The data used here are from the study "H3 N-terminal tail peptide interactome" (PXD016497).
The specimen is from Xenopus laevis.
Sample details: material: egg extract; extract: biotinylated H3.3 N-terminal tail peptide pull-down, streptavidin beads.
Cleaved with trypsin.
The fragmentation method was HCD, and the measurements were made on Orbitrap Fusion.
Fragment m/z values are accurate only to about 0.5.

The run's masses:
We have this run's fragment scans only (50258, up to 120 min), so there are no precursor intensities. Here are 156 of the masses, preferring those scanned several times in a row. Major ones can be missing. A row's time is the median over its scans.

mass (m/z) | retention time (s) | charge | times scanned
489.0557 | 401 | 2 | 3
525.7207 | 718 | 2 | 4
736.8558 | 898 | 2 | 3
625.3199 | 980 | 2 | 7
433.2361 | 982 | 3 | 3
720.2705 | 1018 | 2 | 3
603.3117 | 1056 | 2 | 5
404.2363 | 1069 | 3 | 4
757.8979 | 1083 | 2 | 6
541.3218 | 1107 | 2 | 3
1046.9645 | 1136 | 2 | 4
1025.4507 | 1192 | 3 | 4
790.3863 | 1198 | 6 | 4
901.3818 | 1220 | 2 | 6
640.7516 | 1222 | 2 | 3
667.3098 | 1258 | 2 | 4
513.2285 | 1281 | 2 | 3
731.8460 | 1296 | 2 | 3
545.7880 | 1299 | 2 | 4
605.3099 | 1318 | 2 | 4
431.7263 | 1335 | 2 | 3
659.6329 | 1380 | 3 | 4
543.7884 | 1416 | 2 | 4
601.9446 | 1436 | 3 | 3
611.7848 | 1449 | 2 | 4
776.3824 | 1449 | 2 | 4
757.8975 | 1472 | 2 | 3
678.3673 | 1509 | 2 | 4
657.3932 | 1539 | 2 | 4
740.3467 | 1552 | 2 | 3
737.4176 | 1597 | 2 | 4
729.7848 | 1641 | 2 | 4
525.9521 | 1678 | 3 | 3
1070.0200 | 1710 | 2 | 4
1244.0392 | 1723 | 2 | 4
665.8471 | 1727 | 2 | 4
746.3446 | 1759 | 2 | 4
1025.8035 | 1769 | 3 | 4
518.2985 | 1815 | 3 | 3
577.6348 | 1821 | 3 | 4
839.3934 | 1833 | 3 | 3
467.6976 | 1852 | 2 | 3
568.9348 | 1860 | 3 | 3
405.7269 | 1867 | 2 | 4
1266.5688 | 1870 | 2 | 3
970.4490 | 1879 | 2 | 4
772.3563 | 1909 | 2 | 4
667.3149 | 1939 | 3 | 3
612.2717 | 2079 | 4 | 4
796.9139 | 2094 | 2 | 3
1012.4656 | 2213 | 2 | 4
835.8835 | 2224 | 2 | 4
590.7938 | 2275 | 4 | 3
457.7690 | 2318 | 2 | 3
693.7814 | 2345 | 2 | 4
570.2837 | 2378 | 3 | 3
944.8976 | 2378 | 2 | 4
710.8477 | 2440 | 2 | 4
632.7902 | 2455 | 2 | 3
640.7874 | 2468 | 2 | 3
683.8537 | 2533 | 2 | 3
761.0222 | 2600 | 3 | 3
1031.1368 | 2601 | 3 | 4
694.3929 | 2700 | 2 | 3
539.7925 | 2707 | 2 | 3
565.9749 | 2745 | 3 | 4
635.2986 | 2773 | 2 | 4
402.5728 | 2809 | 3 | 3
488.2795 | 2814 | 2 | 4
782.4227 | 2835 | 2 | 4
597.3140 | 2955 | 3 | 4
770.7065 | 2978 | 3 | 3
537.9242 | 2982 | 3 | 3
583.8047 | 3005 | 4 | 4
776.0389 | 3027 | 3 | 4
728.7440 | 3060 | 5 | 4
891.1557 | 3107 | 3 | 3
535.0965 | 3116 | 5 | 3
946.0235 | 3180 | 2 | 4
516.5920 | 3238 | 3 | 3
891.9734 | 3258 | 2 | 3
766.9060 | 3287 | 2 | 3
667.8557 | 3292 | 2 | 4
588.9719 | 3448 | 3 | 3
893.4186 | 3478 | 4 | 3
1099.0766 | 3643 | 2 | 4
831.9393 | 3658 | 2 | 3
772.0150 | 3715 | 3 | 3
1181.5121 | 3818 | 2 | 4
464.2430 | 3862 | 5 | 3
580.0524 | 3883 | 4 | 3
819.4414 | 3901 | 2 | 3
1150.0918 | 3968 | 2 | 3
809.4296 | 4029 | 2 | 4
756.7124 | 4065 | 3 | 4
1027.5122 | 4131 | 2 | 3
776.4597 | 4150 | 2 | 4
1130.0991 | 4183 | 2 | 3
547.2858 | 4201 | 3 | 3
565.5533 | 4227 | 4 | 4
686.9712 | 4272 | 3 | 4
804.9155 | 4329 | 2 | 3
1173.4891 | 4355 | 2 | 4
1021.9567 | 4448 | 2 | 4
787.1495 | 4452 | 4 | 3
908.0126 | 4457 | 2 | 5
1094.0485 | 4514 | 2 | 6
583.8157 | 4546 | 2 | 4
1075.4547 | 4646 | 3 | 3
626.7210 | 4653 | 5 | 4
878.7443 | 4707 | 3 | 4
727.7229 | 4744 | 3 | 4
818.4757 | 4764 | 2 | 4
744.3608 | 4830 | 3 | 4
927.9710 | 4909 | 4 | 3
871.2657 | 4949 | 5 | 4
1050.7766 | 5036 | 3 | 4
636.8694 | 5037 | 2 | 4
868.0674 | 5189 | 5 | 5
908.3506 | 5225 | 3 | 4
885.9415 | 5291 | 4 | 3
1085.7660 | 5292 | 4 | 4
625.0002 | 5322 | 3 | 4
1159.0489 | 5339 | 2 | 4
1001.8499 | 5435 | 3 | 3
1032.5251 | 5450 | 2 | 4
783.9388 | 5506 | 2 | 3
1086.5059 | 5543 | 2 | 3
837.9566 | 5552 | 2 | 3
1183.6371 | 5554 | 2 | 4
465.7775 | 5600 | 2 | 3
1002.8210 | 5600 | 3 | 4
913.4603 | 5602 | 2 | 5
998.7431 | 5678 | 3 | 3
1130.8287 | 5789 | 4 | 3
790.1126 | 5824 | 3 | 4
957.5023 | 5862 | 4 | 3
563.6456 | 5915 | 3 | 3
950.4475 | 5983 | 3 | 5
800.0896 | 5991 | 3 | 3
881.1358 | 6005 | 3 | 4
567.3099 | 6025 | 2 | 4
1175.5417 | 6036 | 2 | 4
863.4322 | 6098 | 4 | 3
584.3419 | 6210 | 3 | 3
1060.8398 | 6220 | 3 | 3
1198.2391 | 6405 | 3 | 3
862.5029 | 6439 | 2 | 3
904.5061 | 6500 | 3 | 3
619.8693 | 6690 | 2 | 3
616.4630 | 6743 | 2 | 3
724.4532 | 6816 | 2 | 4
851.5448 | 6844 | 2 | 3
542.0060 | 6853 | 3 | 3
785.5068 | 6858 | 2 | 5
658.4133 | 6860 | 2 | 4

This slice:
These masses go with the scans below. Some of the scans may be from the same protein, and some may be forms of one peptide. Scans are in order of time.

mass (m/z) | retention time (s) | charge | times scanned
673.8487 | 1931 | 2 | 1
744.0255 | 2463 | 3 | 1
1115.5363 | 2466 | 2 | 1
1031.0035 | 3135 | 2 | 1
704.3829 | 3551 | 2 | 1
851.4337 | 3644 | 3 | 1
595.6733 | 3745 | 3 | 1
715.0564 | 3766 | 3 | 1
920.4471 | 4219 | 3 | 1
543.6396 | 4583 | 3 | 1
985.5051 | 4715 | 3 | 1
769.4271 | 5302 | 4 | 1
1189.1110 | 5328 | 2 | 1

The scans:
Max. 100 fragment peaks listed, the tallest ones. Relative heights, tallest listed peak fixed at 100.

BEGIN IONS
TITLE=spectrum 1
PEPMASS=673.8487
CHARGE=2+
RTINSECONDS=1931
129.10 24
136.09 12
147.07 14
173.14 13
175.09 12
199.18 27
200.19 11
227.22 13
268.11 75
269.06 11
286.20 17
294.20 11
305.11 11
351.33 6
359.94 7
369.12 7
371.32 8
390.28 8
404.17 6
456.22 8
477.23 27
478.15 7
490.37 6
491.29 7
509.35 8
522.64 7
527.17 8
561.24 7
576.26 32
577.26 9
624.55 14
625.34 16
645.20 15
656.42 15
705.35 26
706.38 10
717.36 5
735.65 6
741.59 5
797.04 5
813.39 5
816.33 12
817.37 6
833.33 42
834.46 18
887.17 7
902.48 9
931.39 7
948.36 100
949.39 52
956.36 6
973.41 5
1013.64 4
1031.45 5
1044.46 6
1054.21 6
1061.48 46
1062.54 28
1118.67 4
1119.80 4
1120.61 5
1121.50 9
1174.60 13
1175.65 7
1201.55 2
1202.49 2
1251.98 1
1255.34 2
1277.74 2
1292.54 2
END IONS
Peak annotations:
b2: 173.14
y1: 175.09
b3-H2O: 268.11
b3: 286.20
a4: 371.32
y3: 390.28
y4: 477.23
y4 isotope: 478.15
y5: 576.26
y5 isotope: 577.26
b6-NH3: 625.34
y6: 705.35
y6 isotope: 706.38
y7-NH3: 816.33
y7-NH3 isotope: 817.37
y7: 833.33
y7 isotope: 834.46
y8-NH3: 931.39
y8: 948.36
y8 isotope: 949.39
y9-NH3: 1044.46
y9: 1061.48
y9 isotope: 1062.54
y10: 1174.60
y10 isotope: 1175.65
Peptide matches:
1) ATLIDQEVSNTR, near certain, 99%

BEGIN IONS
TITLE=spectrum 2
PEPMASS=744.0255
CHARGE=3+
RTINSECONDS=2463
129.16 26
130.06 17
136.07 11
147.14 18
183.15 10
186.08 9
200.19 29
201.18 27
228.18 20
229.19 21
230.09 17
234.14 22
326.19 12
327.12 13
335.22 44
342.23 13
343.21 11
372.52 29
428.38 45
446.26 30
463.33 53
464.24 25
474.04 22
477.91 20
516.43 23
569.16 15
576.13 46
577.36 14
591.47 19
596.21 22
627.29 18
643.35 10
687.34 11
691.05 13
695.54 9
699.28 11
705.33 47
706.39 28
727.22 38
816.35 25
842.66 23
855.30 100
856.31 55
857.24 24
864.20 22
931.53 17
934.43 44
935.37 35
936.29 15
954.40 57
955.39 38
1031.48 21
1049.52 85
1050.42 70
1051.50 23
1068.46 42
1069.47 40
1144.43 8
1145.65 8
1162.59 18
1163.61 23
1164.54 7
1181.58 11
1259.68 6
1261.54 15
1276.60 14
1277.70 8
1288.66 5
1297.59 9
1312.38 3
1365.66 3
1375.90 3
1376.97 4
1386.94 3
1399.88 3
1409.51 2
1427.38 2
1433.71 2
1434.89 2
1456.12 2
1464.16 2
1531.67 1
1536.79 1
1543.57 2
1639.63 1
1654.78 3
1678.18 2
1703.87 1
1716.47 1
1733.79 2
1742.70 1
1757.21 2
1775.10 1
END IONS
Peak annotations:
y1-H2O: 129.16
y1: 147.14
b2: 229.19
y2: 234.14
y3: 335.22
b7^2+: 428.38
y4: 463.33
b8^2+: 477.91
y9-H2O^2+: 516.43
y5: 576.13
b10^2+: 591.47
b5: 596.21
y6-H2O: 687.34
b12^2+ or a6: 699.28
y6: 705.33
y6 isotope: 706.39
b6: 727.22
y7-NH3: 816.35
b7: 855.30
b7 isotope: 856.31
y8: 934.43
b8: 954.40
b8 isotope: 955.39
y9-H2O: 1031.48
y9: 1049.52
y9 isotope: 1050.42
b9: 1068.46
y10: 1162.59
b10: 1181.58
y11-NH3: 1259.68
y11: 1276.60
y11 isotope: 1277.70
b14: 1654.78
Peptide matches:
1) VEEHTMQVNIDTQELQTSK, near certain, 99%

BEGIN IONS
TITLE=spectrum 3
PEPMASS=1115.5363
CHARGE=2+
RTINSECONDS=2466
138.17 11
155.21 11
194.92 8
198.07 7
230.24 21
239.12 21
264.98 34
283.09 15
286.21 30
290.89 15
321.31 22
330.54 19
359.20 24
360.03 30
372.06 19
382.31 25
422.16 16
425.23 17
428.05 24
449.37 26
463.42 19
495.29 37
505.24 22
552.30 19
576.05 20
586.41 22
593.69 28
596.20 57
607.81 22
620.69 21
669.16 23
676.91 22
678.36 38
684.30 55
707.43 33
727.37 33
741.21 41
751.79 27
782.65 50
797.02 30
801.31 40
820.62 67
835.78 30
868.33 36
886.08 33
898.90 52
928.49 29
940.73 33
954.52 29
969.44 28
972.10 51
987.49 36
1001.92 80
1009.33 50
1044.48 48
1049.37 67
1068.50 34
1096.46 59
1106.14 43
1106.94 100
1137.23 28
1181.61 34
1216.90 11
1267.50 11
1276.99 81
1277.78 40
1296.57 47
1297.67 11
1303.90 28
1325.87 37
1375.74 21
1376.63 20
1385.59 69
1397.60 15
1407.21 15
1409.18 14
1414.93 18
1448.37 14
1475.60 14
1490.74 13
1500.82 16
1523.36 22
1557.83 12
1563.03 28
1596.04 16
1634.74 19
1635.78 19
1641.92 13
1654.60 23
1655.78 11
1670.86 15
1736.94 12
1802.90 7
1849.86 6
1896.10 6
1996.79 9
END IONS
Same neutral mass as scan 2, in a different charge state and at about the same time. Shared peaks include scan 2's b5, b6, b8, b9, b10, b14, y4 and y9.
Peak annotations:
y4: 463.42
b4: 495.29
b5: 596.20
b6: 727.37
y15^2+: 868.33
b8: 954.52
y17^2+: 1001.92
y9: 1049.37
b9: 1068.50
precursor-H2O^2+: 1106.94
b10: 1181.61
b11: 1296.57
b11 isotope: 1297.67
y12: 1375.74
y12 isotope: 1376.63
b12: 1397.60
y14: 1634.74
y14 isotope: 1635.78
b14: 1654.60
b14 isotope: 1655.78
b16: 1896.10
b17: 1996.79
Peptide matches:
1) VEEHTMQVNIDTQELQTSK, near certain, 99%

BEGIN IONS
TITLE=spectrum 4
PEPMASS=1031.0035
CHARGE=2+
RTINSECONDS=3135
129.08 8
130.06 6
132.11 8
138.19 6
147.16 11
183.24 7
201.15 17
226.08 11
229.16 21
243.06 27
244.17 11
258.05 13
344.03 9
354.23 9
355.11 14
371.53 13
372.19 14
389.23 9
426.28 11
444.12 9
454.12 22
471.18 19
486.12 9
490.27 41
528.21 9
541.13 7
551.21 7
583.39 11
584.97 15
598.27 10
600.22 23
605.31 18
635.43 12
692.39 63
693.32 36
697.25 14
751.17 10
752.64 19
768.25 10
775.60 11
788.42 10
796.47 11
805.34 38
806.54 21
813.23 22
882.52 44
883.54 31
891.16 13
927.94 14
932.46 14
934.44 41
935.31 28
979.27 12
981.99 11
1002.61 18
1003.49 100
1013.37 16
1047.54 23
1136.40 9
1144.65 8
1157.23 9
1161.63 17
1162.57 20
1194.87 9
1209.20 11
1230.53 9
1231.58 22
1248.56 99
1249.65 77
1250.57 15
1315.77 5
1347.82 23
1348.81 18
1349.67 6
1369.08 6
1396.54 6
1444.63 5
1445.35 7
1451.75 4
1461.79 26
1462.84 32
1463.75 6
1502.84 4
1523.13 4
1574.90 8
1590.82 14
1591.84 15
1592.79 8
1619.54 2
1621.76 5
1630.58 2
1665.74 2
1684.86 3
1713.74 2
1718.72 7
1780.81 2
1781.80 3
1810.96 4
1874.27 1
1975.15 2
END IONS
Peak annotations:
y1-H2O: 129.08
y1: 147.16
a2: 201.15
b2: 229.16
y2-NH3: 243.06
y3-NH3: 372.19
y3: 389.23
b4-NH3: 454.12
b4: 471.18
y4: 490.27
b5-NH3: 583.39
b5: 600.22
y5: 605.31
y6: 692.39
y6 isotope: 693.32
b6-NH3: 697.25
y7-NH3: 788.42
y7: 805.34
b7: 813.23
b8-H2O: 882.52
b8-H2O isotope: 883.54
y8: 934.44
y8 isotope: 935.31
y9: 1047.54
y10: 1161.63
y11-H2O: 1230.53
y11-NH3: 1231.58
y11: 1248.56
y11 isotope: 1249.65
y12: 1347.82
y12 isotope: 1348.81
y13-NH3: 1444.63
y13: 1461.79
y14: 1590.82
y14 isotope: 1591.84
y15: 1718.72
Peptide matches:
1) VENQENVSNLEISDTELK, near certain, 99%

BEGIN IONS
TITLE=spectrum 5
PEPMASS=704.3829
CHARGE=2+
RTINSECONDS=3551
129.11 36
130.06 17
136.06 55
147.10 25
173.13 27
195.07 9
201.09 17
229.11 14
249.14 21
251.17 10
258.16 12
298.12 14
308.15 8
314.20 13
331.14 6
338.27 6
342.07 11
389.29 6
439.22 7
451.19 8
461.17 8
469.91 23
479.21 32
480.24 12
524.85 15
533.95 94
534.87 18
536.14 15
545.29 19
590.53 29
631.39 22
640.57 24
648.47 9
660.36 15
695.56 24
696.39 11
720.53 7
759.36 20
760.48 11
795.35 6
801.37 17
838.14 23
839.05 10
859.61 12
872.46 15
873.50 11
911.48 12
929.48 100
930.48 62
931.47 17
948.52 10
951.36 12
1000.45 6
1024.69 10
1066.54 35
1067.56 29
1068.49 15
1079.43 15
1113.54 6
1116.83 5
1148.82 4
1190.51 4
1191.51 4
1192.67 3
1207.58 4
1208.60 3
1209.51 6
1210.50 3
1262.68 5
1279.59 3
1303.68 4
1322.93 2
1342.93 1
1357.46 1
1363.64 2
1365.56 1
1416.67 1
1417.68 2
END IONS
Peak annotations:
y1-H2O: 129.11
y1: 147.10
a2: 201.09
b2: 229.11
y2-H2O: 258.16
a3: 314.20
b3: 342.07
y3: 389.29
a4: 451.19
b4-H2O: 461.17
b4: 479.21
b4 isotope: 480.24
y9-H2O^2+: 524.85
y9^2+: 533.95
b5: 536.14
y4: 545.29
y10^2+: 590.53
b11^2+ or b6-H2O: 631.39
y5: 660.36
precursor-H2O^2+: 695.56
y6: 759.36
y6 isotope: 760.48
y7: 872.46
y8-H2O: 911.48
y8: 929.48
y8 isotope: 930.48
y9: 1066.54
y9 isotope: 1067.56
Peptide matches:
1) (ac)-ADIHGLVDRLEK, near certain, 99%

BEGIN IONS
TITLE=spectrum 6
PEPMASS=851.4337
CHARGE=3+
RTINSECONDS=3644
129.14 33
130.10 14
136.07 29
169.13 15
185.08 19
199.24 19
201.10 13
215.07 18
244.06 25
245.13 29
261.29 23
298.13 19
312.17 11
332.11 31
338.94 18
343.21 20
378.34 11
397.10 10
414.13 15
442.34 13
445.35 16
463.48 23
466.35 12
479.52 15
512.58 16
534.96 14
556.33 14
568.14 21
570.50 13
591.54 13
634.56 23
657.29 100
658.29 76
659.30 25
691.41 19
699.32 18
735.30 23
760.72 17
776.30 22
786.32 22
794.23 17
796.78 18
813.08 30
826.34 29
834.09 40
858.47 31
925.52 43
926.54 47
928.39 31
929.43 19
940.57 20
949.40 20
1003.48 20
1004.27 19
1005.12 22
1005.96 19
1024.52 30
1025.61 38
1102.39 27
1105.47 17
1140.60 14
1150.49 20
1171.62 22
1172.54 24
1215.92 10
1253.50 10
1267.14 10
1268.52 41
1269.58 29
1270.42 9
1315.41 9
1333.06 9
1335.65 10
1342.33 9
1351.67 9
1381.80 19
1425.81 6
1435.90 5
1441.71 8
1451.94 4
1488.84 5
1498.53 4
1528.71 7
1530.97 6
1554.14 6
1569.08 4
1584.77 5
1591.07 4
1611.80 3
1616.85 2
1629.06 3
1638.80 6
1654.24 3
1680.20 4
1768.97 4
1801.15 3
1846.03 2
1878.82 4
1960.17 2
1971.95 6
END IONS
Peak annotations:
a1 or y1-H2O: 129.14
b4^2+: 215.07
y3-NH3: 244.06
y4: 332.11
b7^2+: 378.34
b8^2+: 414.13
y5: 445.35
b9^2+: 463.48
b11^2+: 570.50
y7: 657.29
b13^2+: 691.41
y8: 786.32
b15^2+: 813.08
b8: 826.34
b9: 925.52
y10: 928.39
y10 isotope: 929.43
y20-H2O^2+: 1003.48
b10: 1024.52
y12: 1171.62
b12: 1268.52
b12 isotope: 1269.58
b13: 1381.80
y15: 1528.71
b18-NH3: 1878.82
Peptide matches:
1) RTVATEPAVVDELNEAAEPDLAGGK, near certain, 99%

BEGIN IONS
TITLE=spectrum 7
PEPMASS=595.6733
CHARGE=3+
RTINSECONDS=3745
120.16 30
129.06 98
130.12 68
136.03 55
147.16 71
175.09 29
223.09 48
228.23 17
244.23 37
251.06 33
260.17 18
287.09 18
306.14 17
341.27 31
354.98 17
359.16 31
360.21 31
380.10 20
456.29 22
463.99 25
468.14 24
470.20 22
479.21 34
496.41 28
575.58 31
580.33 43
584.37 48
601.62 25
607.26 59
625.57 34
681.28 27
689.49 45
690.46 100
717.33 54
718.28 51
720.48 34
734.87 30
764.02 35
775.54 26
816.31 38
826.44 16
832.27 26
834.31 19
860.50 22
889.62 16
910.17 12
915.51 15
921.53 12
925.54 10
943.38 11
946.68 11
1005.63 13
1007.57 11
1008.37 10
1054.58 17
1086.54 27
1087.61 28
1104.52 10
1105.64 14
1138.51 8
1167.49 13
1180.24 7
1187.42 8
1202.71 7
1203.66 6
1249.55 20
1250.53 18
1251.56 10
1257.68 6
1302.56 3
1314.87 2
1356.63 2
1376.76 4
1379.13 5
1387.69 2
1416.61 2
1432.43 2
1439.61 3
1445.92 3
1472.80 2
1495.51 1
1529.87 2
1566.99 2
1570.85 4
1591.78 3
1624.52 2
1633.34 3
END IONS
Peak annotations:
imm(F): 120.16
a1 or y1-H2O: 129.06
y1: 147.16
y2: 260.17
b6^2+: 341.27
b4: 456.29
b5: 584.37
y10^2+: 601.62
y7: 860.50
b8: 925.54
y8: 1007.57
y9-NH3: 1087.61
y9: 1104.52
Peptide matches:
1) RGIEKPPFQLPDFIK, near certain, 99%

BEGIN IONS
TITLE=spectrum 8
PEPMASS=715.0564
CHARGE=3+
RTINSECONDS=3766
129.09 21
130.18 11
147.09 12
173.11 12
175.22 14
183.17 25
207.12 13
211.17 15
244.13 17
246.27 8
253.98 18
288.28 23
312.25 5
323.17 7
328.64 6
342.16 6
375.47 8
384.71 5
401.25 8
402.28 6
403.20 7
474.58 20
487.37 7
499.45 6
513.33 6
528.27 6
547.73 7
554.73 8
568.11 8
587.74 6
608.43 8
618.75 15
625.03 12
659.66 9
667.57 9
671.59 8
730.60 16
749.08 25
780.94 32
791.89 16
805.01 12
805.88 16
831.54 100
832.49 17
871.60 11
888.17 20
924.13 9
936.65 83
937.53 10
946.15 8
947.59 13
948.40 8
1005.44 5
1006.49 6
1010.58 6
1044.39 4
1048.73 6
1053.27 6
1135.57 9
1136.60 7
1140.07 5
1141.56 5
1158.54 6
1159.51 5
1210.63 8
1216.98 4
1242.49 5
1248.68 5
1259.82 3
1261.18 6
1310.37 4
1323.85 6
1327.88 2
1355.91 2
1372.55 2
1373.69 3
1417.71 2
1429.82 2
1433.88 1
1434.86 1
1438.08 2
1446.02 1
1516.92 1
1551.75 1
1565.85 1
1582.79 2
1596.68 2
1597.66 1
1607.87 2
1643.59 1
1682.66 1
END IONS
Peak annotations:
y1: 175.22
a3: 244.13
y13^3+: 487.37
y15^3+: 554.73
y17^3+: 625.03
y13^2+ or y6: 730.60
y14^2+: 780.94
y15^2+: 831.54
y16^2+: 888.17
y17^2+ or b18^2+: 936.65
y10-NH3: 1141.56
y10: 1158.54
y10 isotope: 1159.51
y11: 1259.82
y12: 1372.55
Peptide matches:
1) GTLPITTSITPLMSSTNRPR, near certain, 99%

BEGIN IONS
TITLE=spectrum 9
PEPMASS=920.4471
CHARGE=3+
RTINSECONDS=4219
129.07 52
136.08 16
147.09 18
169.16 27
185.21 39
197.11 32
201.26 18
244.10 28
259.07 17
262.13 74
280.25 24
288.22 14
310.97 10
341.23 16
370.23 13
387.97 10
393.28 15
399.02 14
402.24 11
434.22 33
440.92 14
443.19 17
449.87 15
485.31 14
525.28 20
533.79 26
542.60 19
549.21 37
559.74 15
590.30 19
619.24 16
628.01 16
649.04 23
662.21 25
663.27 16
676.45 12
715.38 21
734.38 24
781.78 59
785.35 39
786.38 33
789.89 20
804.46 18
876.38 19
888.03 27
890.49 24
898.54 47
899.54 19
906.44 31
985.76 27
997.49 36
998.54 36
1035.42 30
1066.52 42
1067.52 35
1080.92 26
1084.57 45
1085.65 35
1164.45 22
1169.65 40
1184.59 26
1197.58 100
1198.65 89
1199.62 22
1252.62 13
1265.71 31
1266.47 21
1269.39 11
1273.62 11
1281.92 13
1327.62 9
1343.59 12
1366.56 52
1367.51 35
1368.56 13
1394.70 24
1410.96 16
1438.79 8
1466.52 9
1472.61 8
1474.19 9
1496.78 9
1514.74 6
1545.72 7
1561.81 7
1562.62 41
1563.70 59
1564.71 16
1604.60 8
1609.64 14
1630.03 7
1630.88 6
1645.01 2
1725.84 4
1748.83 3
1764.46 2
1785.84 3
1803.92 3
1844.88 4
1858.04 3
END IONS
Peak annotations:
y2-H2O: 244.10
y2: 262.13
b6^2+: 393.28
y4: 434.22
b7^2+: 449.87
y5: 549.21
y6: 662.21
y14^2+: 781.78
b6: 785.35
b14-NH3^2+ or b14-H2O^2+: 789.89
b7: 898.54
b7 isotope: 899.54
y8: 906.44
b8: 997.49
y9: 1035.42
b9-H2O: 1066.52
b9-H2O isotope: 1067.52
b9: 1084.57
b9 isotope: 1085.65
y10: 1164.45
a10: 1169.65
b10: 1197.58
b10 isotope: 1198.65
y12: 1366.56
y12 isotope: 1367.51
y14-NH3: 1545.72
y14: 1562.62
y17-NH3: 1844.88
Peptide matches:
1) ELRQEELVSLPVTTEEEDIDGDSR, near certain, 99%

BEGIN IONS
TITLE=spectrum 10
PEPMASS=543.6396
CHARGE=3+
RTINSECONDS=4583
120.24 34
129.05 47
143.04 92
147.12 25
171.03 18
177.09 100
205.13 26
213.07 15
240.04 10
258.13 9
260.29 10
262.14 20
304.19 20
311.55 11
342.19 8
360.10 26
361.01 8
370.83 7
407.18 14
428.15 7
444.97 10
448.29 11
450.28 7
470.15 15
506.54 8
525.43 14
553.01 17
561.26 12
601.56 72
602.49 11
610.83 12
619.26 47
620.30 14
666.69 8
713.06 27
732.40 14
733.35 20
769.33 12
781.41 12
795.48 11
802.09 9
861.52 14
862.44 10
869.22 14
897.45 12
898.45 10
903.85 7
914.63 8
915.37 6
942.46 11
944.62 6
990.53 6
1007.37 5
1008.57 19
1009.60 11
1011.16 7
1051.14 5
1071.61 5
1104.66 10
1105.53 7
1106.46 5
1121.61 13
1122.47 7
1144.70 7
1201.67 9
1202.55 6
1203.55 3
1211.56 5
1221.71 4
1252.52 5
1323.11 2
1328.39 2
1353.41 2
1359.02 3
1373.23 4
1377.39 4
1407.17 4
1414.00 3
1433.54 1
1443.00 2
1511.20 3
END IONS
Compared with scan 7, the neutral mass is about 156.10 Da lighter. Shared peaks include that scan's y1, y2, y8, y9 and y10^2+. Moved by the same mass: scan 7's b5 to 428.15 (b4 here), b8 to 769.33 (b7 here).
Peak annotations:
imm(F): 120.24
y1-H2O: 129.05
a2: 143.04
y1: 147.12
b2: 171.03
y2: 260.29
y4^2+: 262.14
b6^2+: 311.55
y3: 407.18
b4: 428.15
y9^2+: 553.01
y10^2+: 601.56
y5: 619.26
y5 isotope: 620.30
y6: 732.40
b13-NH3^2+ or b13-H2O^2+: 733.35
b7: 769.33
b8: 897.45
y8-NH3: 990.53
y8: 1007.37
y9: 1104.66
y9 isotope: 1105.53
y10: 1201.67
y10 isotope: 1202.55
Peptide matches:
1) GIEKPPFQLPDFIK, near certain, 99%

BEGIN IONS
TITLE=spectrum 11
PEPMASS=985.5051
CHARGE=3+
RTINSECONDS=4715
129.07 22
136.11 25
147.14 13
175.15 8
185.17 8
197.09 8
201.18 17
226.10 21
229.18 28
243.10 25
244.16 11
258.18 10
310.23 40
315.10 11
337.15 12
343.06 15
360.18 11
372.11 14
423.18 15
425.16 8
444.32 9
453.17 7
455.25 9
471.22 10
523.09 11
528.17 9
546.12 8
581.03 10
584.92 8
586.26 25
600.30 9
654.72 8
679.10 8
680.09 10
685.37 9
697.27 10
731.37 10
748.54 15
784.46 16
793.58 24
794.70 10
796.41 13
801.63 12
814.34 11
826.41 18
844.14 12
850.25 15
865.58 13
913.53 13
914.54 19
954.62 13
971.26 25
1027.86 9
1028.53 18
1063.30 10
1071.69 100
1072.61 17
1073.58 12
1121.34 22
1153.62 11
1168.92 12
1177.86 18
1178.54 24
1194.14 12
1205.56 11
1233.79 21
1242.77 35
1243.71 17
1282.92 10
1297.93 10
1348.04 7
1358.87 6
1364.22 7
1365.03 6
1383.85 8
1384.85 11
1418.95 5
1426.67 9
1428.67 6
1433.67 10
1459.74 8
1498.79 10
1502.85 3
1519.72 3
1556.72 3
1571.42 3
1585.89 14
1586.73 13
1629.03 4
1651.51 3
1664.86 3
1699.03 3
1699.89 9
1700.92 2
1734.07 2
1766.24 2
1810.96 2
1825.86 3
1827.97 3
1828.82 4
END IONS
Compared with scan 4, this peptide measures about 893.50 Da heavier. Shared peaks include that scan's b2, b4, b5 and y1. Shifted by that mass: scan 4's y3 to 1282.92 (y10 here), y4 to 1383.85 (y11 here), y5 to 1498.79 (y12 here), y6 to 1585.89 (y13 here), y7 to 1699.03 (y14 here).
Peak annotations:
y1-H2O: 129.07
imm(Y): 136.11
y1: 147.14
a2: 201.18
b2: 229.18
y2: 310.23
a3: 315.10
b3: 343.06
y3: 423.18
b4-H2O: 453.17
b4: 471.22
y4: 586.26
b5: 600.30
y5: 685.37
b6-NH3: 697.27
y6: 784.46
y13^2+: 793.58
b7-NH3: 796.41
y14^2+: 850.25
y15^2+: 914.54
y16^2+: 971.26
y17^2+: 1028.53
y18^2+: 1071.69
y19^2+: 1121.34
y9: 1153.62
y20^2+: 1178.54
y21^2+: 1242.77
y10: 1282.92
y11: 1383.85
y12: 1498.79
y13: 1585.89
y13 isotope: 1586.73
y14: 1699.03
y15-NH3: 1810.96
y15: 1827.97
Peptide matches:
1) VENQENVSNLEISDTELKQVVYIYK, near certain, 99%

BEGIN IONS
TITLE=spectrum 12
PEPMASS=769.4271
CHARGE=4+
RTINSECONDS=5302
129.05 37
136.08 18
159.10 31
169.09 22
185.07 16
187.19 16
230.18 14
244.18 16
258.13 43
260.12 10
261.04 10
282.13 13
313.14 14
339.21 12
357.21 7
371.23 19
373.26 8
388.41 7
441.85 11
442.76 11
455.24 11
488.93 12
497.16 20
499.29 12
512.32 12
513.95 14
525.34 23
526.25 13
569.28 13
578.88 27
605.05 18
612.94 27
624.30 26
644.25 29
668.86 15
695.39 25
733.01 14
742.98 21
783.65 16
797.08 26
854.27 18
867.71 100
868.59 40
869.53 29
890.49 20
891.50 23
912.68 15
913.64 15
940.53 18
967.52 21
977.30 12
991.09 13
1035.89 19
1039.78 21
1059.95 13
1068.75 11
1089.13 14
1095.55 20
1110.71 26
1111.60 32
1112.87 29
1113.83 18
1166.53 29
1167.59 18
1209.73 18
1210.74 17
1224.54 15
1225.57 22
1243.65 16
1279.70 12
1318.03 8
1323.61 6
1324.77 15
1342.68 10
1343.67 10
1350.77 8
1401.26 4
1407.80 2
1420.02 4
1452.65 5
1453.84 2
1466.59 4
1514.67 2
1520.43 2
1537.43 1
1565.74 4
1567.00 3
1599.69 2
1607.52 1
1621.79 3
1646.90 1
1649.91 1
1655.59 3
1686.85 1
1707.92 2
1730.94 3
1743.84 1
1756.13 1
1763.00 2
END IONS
Peak annotations:
y1-H2O: 129.05
imm(W): 159.10
b5^2+: 313.14
b3-H2O: 357.21
b4: 512.32
b9^2+: 513.95
y6: 644.25
b6-NH3: 695.39
y15^2+: 783.65
y17^2+: 867.71
b8: 912.68
y9: 940.53
y10: 1039.78
y11: 1110.71
y12: 1209.73
b11-H2O: 1224.54
b11-NH3 or y24^2+: 1225.57
b12-H2O: 1323.61
b12-NH3: 1324.77
y26^2+: 1350.77
y27^2+: 1407.80
y14: 1452.65
y14 isotope: 1453.84
y15: 1565.74
Peptide matches:
1) LFNHLSSLNESVPALGWVAVAPKPGPFVK, near certain, 99%

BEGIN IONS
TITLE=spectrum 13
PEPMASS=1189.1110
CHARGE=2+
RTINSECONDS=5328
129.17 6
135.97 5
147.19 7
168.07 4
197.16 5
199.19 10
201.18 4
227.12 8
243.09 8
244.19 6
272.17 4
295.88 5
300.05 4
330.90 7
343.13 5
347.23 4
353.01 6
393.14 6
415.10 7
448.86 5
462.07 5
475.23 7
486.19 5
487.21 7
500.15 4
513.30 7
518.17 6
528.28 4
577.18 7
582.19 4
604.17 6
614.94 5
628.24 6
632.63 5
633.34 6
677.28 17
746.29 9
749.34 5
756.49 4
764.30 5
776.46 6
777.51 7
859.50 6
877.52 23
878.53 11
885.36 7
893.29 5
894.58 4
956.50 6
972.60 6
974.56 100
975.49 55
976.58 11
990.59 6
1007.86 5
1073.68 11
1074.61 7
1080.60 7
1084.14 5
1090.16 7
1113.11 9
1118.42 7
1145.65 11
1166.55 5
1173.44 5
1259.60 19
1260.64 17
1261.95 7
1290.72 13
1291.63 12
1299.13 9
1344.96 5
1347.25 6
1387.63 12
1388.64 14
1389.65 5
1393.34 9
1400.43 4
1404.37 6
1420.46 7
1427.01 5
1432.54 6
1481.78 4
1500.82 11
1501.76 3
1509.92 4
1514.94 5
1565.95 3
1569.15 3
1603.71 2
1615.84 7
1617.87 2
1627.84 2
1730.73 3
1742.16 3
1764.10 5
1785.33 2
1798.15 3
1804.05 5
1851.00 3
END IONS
Peak annotations:
y1-H2O: 129.17
y1: 147.19
a2: 199.19
b2: 227.12
y3: 347.23
y4: 475.23
a5: 500.15
b5: 528.28
y6: 677.28
y7: 776.46
y8 or b8: 877.52
y9-H2O: 956.50
b9-H2O: 972.60
y9: 974.56
y9 isotope: 975.49
b9: 990.59
y10: 1073.68
y10 isotope: 1074.61
b10: 1118.42
y12: 1259.60
y12 isotope: 1260.64
y13: 1387.63
y14 or b14: 1500.82
y15: 1615.84
Peptide matches:
1) LLEGDSFDLQDAVPTVTTQTVK, near certain, 99%

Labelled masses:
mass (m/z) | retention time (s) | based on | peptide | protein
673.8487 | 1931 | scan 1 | ATLIDQEVSNTR | sf3b2.S
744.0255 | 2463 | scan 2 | VEEHTMQVNIDTQELQTSK | krt18-b (or a close relative)
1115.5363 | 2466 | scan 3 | VEEHTMQVNIDTQELQTSK | krt18-b (or a close relative)
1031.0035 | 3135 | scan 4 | VENQENVSNLEISDTELK | a variant or close relative of cap1.L
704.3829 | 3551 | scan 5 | (ac)-ADIHGLVDRLEK | cap1.L
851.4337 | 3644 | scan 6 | RTVATEPAVVDELNEAAEPDLAGGK | a variant or close relative of sf3b2.S
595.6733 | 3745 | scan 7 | RGIEKPPFQLPDFIK | sf3b2.S
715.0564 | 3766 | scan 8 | GTLPITTSITPLMSSTNRPR | a variant or close relative of sf3b2.S
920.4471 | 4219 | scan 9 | ELRQEELVSLPVTTEEEDIDGDSR | sf3b2.S
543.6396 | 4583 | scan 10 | GIEKPPFQLPDFIK | sf3b2.S
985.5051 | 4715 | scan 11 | VENQENVSNLEISDTELKQVVYIYK | a variant or close relative of cap1.L
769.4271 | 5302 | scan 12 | LFNHLSSLNESVPALGWVAVAPKPGPFVK | cap1.L
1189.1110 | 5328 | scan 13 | LLEGDSFDLQDAVPTVTTQTVK | krt18-b (or a close relative)

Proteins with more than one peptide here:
- Scans 1, 6, 7, 8, 9 and 10: 6 peptides of Splicing factor 3B subunit 2 isoform X1 (sf3b2.S, A0A8J0V556) or of its close relatives.
- Scans 2, 3 and 13: 2 peptides of Keratin, type I cytoskeletal 18-B (krt18-b, Q7SY65). These scans cover residues 277-295 and 385-406 of its 432 residues.
- Scans 4, 5, 11 and 12: 4 peptides of Adenylyl cyclase-associated protein 1 (cap1.L, Q6DE60) or of its close relatives.